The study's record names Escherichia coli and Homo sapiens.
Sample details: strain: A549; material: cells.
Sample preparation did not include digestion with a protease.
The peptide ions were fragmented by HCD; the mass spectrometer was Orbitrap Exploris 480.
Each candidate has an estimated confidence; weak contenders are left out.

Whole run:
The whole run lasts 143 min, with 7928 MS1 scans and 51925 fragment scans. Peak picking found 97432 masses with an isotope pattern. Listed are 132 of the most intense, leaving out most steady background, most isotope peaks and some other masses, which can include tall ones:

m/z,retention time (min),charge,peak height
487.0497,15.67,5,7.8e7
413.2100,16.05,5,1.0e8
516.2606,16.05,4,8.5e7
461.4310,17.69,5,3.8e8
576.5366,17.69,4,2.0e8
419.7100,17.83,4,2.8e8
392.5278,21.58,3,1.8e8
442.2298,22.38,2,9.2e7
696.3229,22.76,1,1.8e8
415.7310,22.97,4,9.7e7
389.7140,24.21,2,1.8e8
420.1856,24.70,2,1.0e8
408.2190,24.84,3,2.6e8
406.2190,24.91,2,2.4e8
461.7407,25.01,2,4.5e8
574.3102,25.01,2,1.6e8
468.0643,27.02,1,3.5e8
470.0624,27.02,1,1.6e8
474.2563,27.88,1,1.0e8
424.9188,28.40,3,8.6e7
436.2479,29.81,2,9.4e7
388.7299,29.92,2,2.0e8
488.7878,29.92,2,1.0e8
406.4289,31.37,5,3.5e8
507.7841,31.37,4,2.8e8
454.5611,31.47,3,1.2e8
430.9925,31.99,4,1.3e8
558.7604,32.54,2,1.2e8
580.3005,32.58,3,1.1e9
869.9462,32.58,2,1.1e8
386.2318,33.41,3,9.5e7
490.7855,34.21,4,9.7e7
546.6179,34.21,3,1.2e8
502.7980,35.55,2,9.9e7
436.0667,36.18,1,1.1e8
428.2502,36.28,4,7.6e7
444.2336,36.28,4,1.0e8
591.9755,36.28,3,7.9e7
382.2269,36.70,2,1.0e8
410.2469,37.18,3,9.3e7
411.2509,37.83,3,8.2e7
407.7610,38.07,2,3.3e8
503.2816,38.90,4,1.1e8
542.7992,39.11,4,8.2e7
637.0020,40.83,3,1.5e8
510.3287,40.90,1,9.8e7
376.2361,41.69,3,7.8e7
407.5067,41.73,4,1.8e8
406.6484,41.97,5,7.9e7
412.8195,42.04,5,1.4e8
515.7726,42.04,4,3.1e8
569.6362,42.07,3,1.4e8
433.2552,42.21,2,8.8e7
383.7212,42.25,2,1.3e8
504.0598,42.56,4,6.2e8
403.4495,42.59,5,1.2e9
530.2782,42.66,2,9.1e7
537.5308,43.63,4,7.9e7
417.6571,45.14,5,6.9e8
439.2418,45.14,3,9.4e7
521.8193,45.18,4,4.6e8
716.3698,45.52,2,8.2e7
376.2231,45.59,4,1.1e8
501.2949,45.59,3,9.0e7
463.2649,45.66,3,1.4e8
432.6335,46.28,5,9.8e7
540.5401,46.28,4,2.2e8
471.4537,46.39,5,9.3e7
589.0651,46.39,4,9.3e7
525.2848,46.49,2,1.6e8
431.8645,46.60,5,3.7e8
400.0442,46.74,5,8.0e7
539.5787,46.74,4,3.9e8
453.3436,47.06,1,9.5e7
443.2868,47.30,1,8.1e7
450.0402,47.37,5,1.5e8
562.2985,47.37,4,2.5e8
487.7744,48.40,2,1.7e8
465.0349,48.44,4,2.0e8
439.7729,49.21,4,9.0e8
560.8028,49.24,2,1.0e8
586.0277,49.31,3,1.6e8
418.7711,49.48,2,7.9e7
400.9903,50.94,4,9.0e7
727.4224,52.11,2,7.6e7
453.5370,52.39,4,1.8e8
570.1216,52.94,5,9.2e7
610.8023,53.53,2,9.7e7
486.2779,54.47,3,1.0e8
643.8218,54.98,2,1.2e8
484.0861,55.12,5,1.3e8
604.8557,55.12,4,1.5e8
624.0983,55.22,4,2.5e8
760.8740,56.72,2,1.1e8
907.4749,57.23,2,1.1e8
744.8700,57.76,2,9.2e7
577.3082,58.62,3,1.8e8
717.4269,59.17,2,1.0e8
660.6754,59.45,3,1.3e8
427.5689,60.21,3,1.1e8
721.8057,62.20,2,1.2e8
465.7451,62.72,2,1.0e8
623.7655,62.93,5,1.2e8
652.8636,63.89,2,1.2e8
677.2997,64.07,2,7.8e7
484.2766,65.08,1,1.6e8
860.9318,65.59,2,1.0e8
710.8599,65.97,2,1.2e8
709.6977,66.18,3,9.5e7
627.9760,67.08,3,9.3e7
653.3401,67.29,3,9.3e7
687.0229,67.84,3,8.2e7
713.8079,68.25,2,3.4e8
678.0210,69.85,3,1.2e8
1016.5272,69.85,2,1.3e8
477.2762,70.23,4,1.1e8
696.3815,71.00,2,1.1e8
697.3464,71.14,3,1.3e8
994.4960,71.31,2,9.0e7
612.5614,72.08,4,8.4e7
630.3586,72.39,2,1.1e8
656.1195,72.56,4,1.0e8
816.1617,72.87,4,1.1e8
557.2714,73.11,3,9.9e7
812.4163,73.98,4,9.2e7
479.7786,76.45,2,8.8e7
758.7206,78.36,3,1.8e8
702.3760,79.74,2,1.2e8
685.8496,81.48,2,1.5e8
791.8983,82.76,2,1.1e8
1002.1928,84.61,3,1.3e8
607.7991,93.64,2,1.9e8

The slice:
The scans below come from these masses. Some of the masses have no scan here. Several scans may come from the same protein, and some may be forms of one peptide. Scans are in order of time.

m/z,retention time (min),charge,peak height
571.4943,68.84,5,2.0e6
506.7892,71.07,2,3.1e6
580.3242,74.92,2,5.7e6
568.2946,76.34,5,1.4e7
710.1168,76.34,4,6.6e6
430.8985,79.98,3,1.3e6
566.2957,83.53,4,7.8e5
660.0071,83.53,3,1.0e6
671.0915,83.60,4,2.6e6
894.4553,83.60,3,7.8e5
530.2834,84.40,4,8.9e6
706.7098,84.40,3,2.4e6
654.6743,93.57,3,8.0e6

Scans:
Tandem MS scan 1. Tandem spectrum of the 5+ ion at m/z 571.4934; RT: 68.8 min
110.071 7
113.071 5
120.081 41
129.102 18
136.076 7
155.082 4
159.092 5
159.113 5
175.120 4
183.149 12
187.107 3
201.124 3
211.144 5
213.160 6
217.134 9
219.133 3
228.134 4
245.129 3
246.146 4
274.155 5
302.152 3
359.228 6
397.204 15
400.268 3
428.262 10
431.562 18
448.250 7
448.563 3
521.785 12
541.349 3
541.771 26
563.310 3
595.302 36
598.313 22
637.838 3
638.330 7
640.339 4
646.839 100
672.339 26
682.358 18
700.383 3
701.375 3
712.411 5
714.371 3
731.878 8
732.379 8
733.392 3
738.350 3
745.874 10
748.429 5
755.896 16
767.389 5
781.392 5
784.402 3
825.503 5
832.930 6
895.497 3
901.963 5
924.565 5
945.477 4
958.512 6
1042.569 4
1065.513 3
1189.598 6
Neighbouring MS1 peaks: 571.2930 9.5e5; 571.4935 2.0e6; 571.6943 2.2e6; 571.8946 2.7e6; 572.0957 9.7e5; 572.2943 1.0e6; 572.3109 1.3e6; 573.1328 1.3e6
Top candidate: PFPRLHFFM[+15.9949]PGFAPLTSRGSQQYR
Probability correct: 99%
Peak identities: Imm-H (110.071) | Imm-F (120.081) | Imm-Y (136.076) | PG internal (155.082) | y1 (175.120) | PL-CO internal (183.149) | PL internal (211.144) | a2 (217.134) | b2 (245.129) | PGF internal (302.152) | b9+++ (397.204) | y11+++ (431.562) | b7++ (448.250) | b11+++ (448.563) | b8++ (521.785) | y9++ (541.771) | b9++ (595.302) | y10++ (598.313) | y11-H2O++ (637.838) | y11-NH3++ (638.330) | y11++ (646.839) | b11++ (672.339) | y12++ (682.358) | y6 (738.350) | b12++ (745.874) | b6 (748.429) | y13++ (755.896) | b13++ (781.392) | y14++ (784.402) | y15++ (832.930) | b7 (895.497) | b8 (1042.569) | y9-NH3 (1065.513) | b9 (1189.598)

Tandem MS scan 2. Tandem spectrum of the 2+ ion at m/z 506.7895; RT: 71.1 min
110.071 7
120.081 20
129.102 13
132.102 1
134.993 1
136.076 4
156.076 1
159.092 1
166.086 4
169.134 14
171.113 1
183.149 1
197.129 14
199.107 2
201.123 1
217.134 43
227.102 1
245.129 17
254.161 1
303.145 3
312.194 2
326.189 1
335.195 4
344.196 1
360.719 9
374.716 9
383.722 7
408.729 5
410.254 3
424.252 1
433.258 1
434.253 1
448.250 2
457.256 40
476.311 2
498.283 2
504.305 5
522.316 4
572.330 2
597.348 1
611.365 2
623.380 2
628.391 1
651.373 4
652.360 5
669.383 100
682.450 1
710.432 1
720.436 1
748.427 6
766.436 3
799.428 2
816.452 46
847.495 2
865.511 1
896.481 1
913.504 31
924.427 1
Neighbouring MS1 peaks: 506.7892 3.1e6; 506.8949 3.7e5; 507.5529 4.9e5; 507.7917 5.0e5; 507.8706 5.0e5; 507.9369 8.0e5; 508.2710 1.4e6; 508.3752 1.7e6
Top candidate: VPFPRLHF
Probability correct: 99%
Peak identities: Imm-H (110.071) | Imm-F (120.081) | y1 (166.086) | a2 (169.134) | b2 (197.129) | PF-CO internal (217.134) | PF internal (245.129) | PR internal (254.161) | y2 (303.145) | b3-H2O (326.189) | y5++ (335.195) | b3 (344.196) | y6++ (408.729) | b7++ (424.252) | y7++ (457.256) | PFPR internal (498.283) | PRLH internal (504.305) | y4 (572.330) | b5 (597.348) | PFPRL internal (611.365) | y5-NH3 (652.360) | y5 (669.383) | b6 (710.432) | PFPRLH internal (748.427) | y6-NH3 (799.428) | y6 (816.452) | b7 (847.495) | y7-NH3 (896.481) | y7 (913.504)

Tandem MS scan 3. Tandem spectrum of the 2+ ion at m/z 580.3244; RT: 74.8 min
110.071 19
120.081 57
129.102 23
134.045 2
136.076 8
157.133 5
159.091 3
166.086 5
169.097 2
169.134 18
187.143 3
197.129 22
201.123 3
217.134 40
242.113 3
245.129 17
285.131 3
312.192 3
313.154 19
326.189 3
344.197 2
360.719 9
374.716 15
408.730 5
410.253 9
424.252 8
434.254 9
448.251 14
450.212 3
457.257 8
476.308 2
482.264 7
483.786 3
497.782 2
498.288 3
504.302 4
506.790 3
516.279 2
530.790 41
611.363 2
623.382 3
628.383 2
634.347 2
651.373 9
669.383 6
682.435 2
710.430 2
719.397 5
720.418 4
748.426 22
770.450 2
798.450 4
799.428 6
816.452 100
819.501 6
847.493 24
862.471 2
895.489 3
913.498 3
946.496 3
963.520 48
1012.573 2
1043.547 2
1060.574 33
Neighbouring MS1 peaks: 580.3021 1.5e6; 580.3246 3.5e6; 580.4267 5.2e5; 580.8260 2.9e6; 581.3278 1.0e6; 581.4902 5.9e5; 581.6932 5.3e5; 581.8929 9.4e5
Against scan 2, this peptide measures about 147.07 Da heavier. The peaks in common include that scan's b2, b3, b6, b7, b7++ and y1. Shifted by that mass, divided by the ion's charge: scan 2's y2 to 450.212 (y3 here), y4 to 719.397 (y5 here), y5 to 816.452 (y6 here), y5++ to 408.730 (y6++ here), y6 to 963.520 (y7 here).
Top candidate: VPFPRLHFF
Probability correct: 99%
Peak identities: Imm-H (110.071) | Imm-F (120.081) | y1 (166.086) | a2 (169.134) | b2 (197.129) | PF-CO internal (217.134) | PF internal (245.129) | y2 (313.154) | b3-H2O (326.189) | b3 (344.197) | y6++ (408.730) | b7++ (424.252) | y3 (450.212) | y7++ (482.264) | b8++ (497.782) | PRLH internal (504.302) | y8++ (530.790) | PFPRL internal (611.363) | PRLHF internal (651.373) | a6 (682.435) | b6 (710.430) | y5 (719.397) | PFPRLH internal (748.426) | y6-NH3 (799.428) | y6 (816.452) | a7 (819.501) | b7 (847.493) | y7-NH3 (946.496) | y7 (963.520) | y8-NH3 (1043.547) | y8 (1060.574)

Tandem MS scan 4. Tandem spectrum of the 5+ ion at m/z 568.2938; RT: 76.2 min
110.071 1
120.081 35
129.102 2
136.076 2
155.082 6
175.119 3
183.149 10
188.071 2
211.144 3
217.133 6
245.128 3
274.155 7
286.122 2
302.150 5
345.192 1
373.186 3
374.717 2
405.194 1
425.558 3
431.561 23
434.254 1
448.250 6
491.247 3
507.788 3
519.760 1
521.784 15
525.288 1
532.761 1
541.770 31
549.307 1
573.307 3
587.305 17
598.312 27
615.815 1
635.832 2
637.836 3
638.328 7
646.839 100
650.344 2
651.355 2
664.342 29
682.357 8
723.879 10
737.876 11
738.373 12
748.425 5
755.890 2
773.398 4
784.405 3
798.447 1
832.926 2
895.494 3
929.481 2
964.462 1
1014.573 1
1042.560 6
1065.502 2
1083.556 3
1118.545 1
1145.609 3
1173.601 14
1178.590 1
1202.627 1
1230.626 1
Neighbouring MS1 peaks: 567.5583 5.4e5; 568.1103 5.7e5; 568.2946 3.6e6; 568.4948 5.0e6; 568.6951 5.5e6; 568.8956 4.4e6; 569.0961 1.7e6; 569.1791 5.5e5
Against scan 1, the neutral mass is about 16.00 Da lighter. The peaks in common include that scan's y9++, y10++, y11++, y11+++, y12++, y13++, y14++ and y15++. Shifted by that mass, divided by the ion's charge: scan 1's b9 to 1173.601, b9++ to 587.305, b11++ to 664.342, b12++ to 737.876, b13++ to 773.398.
Top candidate: PFPRLHFFMPGFAPLTSRGSQQYR
Probability correct: 99%
Peak identities: Imm-H (110.071) | Imm-F (120.081) | Imm-Y (136.076) | PG internal (155.082) | y1 (175.119) | PL-CO internal (183.149) | PL internal (211.144) | a2 (217.133) | b2 (245.128) | MPG internal (286.122) | PGF internal (302.150) | PGFA internal (373.186) | b6++ (374.717) | y11+++ (431.561) | b7++ (448.250) | y8++ (491.247) | b8++ (521.784) | y9-H2O++ (532.761) | y9++ (541.770) | b9++ (587.305) | y10++ (598.312) | b10++ (635.832) | y11-H2O++ (637.836) | y11-NH3++ (638.328) | y11++ (646.839) | b11++ (664.342) | y12++ (682.357) | b12++ (737.876) | b12++ isotope (738.373) | b6 (748.425) | y13++ (755.890) | b13++ (773.398) | y14++ (784.405) | y15++ (832.926) | b7 (895.494) | y8-NH3 (964.462) | a8 (1014.573) | b8 (1042.560) | y9-NH3 (1065.502) | a9 (1145.609) | b9 (1173.601) | y10-NH3 (1178.590)

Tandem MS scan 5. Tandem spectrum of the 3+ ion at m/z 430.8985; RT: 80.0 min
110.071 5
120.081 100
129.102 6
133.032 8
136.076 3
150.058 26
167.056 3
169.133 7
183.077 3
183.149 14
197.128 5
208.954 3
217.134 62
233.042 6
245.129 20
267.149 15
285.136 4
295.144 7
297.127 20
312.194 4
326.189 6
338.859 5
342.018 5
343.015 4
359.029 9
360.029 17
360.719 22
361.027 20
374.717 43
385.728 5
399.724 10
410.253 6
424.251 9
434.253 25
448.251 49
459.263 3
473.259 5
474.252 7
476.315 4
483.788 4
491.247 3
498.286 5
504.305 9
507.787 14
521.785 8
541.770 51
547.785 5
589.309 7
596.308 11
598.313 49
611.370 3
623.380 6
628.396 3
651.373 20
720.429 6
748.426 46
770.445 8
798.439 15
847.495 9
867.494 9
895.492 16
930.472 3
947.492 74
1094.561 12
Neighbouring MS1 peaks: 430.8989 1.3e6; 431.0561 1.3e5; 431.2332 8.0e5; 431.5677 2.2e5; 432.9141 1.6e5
Compared with scan 3, the neutral mass is about 131.04 Da heavier. Recurring here: that scan's b2, b7 and b7++. Moved by the same mass, divided by the ion's charge: that scan's y1 to 297.127 (y2 here), y6 to 947.492 (y7 here), y6++ to 474.252 (y7++ here), y7 to 1094.561 (y8 here), y7++ to 547.785 (y8++ here).
Top candidate: VPFPRLHFFM
Probability correct: 99%
Peak identities: Imm-H (110.071) | Imm-F (120.081) | y1 (150.058) | a2 (169.133) | b2 (197.128) | y2 (297.127) | b3-H2O (326.189) | b7++ (424.251) | y7++ (474.252) | PFPR internal (498.286) | PRLH internal (504.305) | y8++ (547.785) | y9++ (596.308) | PFPRL internal (611.370) | PRLHF internal (651.373) | PFPRLH internal (748.426) | PRLHFF internal (798.439) | b7 (847.495) | y7-NH3 (930.472) | y7 (947.492) | y8 (1094.561)

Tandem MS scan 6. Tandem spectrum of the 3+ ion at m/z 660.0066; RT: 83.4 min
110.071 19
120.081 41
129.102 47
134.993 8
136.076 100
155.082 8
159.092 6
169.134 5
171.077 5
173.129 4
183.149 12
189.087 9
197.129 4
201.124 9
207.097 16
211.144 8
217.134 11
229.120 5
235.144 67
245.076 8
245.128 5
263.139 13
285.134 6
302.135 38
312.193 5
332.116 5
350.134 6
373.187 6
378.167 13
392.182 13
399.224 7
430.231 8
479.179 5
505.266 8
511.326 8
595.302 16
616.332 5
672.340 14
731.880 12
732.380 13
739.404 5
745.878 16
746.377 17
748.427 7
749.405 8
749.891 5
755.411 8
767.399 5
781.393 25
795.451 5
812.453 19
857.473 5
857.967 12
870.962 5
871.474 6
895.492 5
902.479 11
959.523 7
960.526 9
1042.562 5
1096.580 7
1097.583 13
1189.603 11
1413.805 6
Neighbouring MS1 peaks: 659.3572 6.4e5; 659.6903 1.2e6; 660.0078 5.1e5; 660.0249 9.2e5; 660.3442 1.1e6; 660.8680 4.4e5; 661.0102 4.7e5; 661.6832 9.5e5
Relative to scan 1, the neutral mass is about 875.43 Da lighter. Recurring here: that scan's b6, b7, b8, b9, b9++, b11++, b12++ and b13++.
Top candidate: PFPRLHFFM[+15.9949]PGFAPLTS
Probability correct: 99%
Peak identities: Imm-H (110.071) | Imm-F (120.081) | y2-H2O (189.087) | y2 (207.097) | a2 (217.134) | b2 (245.128) | PLT internal (312.193) | PGFA internal (373.187) | y4-H2O (399.224) | b9++ (595.302) | b11++ (672.340) | b12++ (745.878) | b12++ isotope (746.377) | b6 (748.427) | b13++ (781.393) | b7 (895.492) | b8 (1042.562) | b9 (1189.603)
Probably co-isolated: YVDLYLIHFPVSVKPGE [z=3] - b2 (263.139) | y3 (302.135) | b3 (378.167) | y4 (430.231) | y6 (616.332) | b6 (767.399) | y8 (812.453) | y9 (959.523) | y10 (1096.580)

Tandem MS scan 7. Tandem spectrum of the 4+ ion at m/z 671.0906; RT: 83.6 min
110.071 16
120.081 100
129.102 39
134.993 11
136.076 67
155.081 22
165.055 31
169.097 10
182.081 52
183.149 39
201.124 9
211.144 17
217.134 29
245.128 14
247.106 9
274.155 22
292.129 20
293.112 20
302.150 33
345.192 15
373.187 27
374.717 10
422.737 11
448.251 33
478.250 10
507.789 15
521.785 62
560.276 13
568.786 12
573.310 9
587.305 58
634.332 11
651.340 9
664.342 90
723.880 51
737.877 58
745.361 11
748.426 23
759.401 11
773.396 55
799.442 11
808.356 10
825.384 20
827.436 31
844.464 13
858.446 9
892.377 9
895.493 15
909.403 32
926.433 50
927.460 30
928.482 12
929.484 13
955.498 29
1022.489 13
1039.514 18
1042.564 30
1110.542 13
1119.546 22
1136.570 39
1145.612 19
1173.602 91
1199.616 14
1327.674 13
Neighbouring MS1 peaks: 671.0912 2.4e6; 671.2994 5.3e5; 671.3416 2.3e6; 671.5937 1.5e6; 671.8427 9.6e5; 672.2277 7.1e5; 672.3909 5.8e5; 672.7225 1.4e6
Relative to scan 4, the neutral mass is about 156.10 Da lighter. Shared peaks include that scan's b7++, b8, b8++, b9, b9++, b11++, b12++ and b13++. Moved by the same mass, divided by the ion's charge: scan 4's y11++ to 568.786 (y10++ here).
Top candidate: PFPRLHFFMPGFAPLTSRGSQQY
Probability correct: 99%
Peak identities: Imm-H (110.071) | Imm-F (120.081) | Imm-Y (136.076) | PG internal (155.081) | AP internal (169.097) | y1 (182.081) | PL-CO internal (183.149) | PL internal (211.144) | a2 (217.134) | b2 (245.128) | y2-H2O (292.129) | y2-NH3 (293.112) | PGF internal (302.150) | PGFA internal (373.187) | b6++ (374.717) | b7++ (448.251) | b8++ (521.785) | y10-NH3++ (560.276) | y10++ (568.786) | b9++ (587.305) | b11++ (664.342) | b12++ (737.877) | b6 (748.426) | b13++ (773.396) | y7-NH3 (808.356) | y7 (825.384) | b7 (895.493) | y8-NH3 (909.403) | y8 (926.433) | y9-NH3 (1022.489) | y9 (1039.514) | b8 (1042.564) | y10-NH3 (1119.546) | y10 (1136.570) | a9 (1145.612) | b9 (1173.602) | b11 (1327.674)

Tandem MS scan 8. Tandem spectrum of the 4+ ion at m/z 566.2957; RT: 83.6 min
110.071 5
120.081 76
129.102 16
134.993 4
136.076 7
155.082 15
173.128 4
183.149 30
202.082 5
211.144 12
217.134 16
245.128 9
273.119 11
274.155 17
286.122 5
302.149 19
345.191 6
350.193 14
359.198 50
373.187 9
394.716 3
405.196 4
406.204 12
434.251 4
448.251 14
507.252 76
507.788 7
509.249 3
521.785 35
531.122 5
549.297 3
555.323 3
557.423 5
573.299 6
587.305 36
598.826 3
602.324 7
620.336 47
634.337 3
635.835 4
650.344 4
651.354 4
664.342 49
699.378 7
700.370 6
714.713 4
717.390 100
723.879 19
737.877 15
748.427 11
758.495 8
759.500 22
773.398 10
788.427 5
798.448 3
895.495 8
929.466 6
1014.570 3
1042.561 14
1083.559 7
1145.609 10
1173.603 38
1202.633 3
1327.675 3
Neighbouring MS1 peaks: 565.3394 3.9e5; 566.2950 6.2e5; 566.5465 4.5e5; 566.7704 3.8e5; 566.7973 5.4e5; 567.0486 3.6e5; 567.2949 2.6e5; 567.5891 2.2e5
Against scan 7, the neutral mass is about 419.18 Da lighter. The peaks in common include scan 7's b8, b8++, b9, b9++, b11, b11++, b12++ and b13++. Moved by the same mass, divided by the ion's charge: that scan's y7 to 406.204 (y4 here), y8 to 507.252 (y5 here), y9 to 620.336 (y6 here), y10 to 717.390 (y7 here), y10++ to 359.198 (y7++ here).
Top candidate: PFPRLHFFMPGFAPLTSRGS
Probability correct: 99%
Peak identities: Imm-H (110.071) | Imm-F (120.081) | PG internal (155.082) | PL-CO internal (183.149) | PL internal (211.144) | a2 (217.134) | b2 (245.128) | MPG internal (286.122) | y3-NH3 (302.149) | y7-H2O++ (350.193) | y7++ (359.198) | PGFA internal (373.187) | y8++ (394.716) | y4 (406.204) | b7++ (448.251) | y5 (507.252) | b8++ (521.785) | PLTSR internal (555.323) | b9++ (587.305) | y6-H2O (602.324) | y6 (620.336) | b10++ (635.835) | b11++ (664.342) | y7-H2O (699.378) | y7 (717.390) | b12++ (737.877) | b6 (748.427) | b13++ (773.398) | y8 (788.427) | b7 (895.495) | a8 (1014.570) | b8 (1042.561) | a9 (1145.609) | b9 (1173.603) | b11 (1327.675)

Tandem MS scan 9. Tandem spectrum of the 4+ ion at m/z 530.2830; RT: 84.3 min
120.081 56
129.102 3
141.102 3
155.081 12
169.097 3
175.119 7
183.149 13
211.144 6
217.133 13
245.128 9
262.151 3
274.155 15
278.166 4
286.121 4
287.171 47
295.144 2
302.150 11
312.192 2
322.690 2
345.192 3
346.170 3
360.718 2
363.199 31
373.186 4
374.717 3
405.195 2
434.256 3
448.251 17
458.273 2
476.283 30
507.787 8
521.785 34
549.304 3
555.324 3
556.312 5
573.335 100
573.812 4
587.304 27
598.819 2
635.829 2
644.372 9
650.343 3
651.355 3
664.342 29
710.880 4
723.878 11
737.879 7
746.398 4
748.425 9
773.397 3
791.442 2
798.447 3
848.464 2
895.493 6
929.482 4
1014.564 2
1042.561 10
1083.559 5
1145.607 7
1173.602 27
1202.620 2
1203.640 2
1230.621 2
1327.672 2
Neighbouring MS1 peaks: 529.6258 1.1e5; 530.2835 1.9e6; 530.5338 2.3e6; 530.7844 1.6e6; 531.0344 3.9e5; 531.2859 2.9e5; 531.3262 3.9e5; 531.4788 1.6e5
Compared with scan 8, the neutral mass is about 144.05 Da lighter. Recurring here: scan 8's b8++, b9, b9++, b10++, b11, b11++, b12++ and b13++. Shifted by that mass, divided by the ion's charge: scan 8's y4 to 262.151 (y2 here), y5 to 363.199 (y3 here), y6 to 476.283 (y4 here), y7 to 573.335 (y5 here), y7++ to 287.171 (y5++ here).
Top candidate: PFPRLHFFMPGFAPLTSR
Probability correct: 99%
Peak identities: Imm-F (120.081) | AP-CO internal (141.102) | PG internal (155.081) | AP internal (169.097) | y1 (175.119) | PL-CO internal (183.149) | PL internal (211.144) | a2 (217.133) | b2 (245.128) | y2 (262.151) | y5-H2O++ (278.166) | MPG internal (286.121) | y5++ (287.171) | FF internal (295.144) | PGF internal (302.150) | PLT internal (312.192) | y6++ (322.690) | y3-NH3 (346.170) | y3 (363.199) | PGFA internal (373.186) | b6++ (374.717) | b7++ (448.251) | y4-H2O (458.273) | y4 (476.283) | b8++ (521.785) | y5-H2O (555.324) | y5-NH3 (556.312) | y5 (573.335) | b9++ (587.304) | b10++ (635.829) | y6 (644.372) | b11++ (664.342) | b12++ (737.879) | b6 (748.425) | b13++ (773.397) | y7 (791.442) | y8 (848.464) | b7 (895.493) | a8 (1014.564) | b8 (1042.561) | a9 (1145.607) | b9 (1173.602) | b11 (1327.672)

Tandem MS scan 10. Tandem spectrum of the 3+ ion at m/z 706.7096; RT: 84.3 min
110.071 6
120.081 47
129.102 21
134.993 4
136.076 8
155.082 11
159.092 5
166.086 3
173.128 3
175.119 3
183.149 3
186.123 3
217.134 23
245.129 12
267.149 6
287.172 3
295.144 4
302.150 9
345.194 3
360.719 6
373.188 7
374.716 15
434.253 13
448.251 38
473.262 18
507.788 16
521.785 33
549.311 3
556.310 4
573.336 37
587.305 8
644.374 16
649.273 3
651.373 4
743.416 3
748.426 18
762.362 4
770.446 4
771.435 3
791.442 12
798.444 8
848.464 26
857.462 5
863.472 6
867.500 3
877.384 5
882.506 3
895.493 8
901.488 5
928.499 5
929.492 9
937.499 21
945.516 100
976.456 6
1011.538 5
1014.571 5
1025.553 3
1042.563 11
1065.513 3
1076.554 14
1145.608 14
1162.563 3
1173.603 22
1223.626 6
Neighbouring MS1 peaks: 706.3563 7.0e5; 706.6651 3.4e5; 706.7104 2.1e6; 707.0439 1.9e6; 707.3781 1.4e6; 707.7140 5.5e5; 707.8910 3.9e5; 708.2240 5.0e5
The same neutral mass as scan 9, in a different charge state and at about the same time. Recurring here: scan 9's b9, b9++, y1, y5, y5++, y6, y7 and y8.
Top candidate: PFPRLHFFMPGFAPLTSR
Probability correct: 99%
Peak identities: Imm-H (110.071) | Imm-F (120.081) | PG internal (155.082) | y1 (175.119) | a2 (217.134) | b2 (245.129) | FF-CO internal (267.149) | y5++ (287.172) | FF internal (295.144) | PGF internal (302.150) | PGFA internal (373.188) | b6++ (374.716) | b7++ (448.251) | y9++ (473.262) | b8++ (521.785) | y5-NH3 (556.310) | y5 (573.336) | b9++ (587.305) | y6 (644.374) | PRLHF internal (651.373) | b6 (748.426) | y7 (791.442) | PRLHFF internal (798.444) | y8 (848.464) | a7 (867.500) | b7 (895.493) | y16++ (937.499) | y9 (945.516) | a8 (1014.571) | b8 (1042.563) | y10 (1076.554) | a9 (1145.608) | b9 (1173.603) | y11 (1223.626)

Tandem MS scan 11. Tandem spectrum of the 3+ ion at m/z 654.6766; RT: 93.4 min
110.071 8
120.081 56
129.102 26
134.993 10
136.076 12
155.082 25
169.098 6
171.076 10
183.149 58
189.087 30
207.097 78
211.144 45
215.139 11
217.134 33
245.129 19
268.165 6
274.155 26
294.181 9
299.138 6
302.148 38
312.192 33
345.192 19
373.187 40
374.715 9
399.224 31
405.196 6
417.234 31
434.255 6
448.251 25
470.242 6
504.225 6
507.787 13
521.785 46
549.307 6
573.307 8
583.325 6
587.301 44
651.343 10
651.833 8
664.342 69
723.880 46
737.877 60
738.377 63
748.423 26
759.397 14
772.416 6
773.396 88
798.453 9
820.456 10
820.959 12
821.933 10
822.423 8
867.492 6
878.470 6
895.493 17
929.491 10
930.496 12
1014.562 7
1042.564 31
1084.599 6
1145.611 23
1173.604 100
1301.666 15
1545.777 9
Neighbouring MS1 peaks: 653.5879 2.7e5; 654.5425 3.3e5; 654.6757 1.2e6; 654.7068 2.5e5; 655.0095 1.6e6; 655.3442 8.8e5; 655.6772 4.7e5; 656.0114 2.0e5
Against scan 6, this peptide measures about 15.99 Da lighter. Recurring here: scan 6's b2, b6, b7, b8 and y2. Moved by the same mass, divided by the ion's charge: scan 6's b9 to 1173.604, b9++ to 587.301, b11++ to 664.342, b12++ to 737.877, b13++ to 773.396.
Top candidate: PFPRLHFFMPGFAPLTS
Probability correct: 99%
Peak identities: Imm-H (110.071) | Imm-F (120.081) | PG internal (155.082) | AP internal (169.098) | PL-CO internal (183.149) | y2-H2O (189.087) | y2 (207.097) | PL internal (211.144) | LT internal (215.139) | a2 (217.134) | b2 (245.129) | PLT-H2O internal (294.181) | PGF internal (302.148) | PLT internal (312.192) | PGFA internal (373.187) | b6++ (374.715) | y4-H2O (399.224) | y4 (417.234) | b7++ (448.251) | PGFAP internal (470.242) | b8++ (521.785) | PGFAPL internal (583.325) | b9++ (587.301) | b11++ (664.342) | b12++ (737.877) | b12++ isotope (738.377) | b6 (748.423) | b13++ (773.396) | b15++ (878.470) | b7 (895.493) | a8 (1014.562) | b8 (1042.564) | a9 (1145.611) | b9 (1173.604) | b13 (1545.777)

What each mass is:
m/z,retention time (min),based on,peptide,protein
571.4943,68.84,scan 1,PFPRLHFFM[+15.9949]PGFAPLTSRGSQQYR,TUBB (or a close relative)
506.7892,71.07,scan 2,VPFPRLHF,TUBB (or a close relative)
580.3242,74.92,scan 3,VPFPRLHFF,TUBB (or a close relative)
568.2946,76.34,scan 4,PFPRLHFFMPGFAPLTSRGSQQYR,TUBB (or a close relative)
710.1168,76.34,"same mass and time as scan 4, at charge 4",PFPRLHFFMPGFAPLTSRGSQQYR,TUBB (or a close relative)
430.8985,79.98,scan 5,VPFPRLHFFM,TUBB (or a close relative)
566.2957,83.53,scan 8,PFPRLHFFMPGFAPLTSRGS,TUBB (or a close relative)
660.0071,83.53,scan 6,PFPRLHFFM[+15.9949]PGFAPLTS,TUBB (or a close relative)
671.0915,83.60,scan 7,PFPRLHFFMPGFAPLTSRGSQQY,TUBB (or a close relative)
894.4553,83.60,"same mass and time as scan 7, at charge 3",PFPRLHFFMPGFAPLTSRGSQQY,TUBB (or a close relative)
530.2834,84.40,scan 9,PFPRLHFFMPGFAPLTSR,TUBB (or a close relative)
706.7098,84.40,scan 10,PFPRLHFFMPGFAPLTSR,TUBB (or a close relative)
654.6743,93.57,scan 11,PFPRLHFFMPGFAPLTS,TUBB (or a close relative)

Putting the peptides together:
- Scans 1, 2, 3, 4, 5, 6, 7, 8, 9, 10 and 11: 8 peptides of Tubulin beta chain (TUBB, P07437). These scans cover residues 258-282 of its 444 residues. Each could also come from a close relative.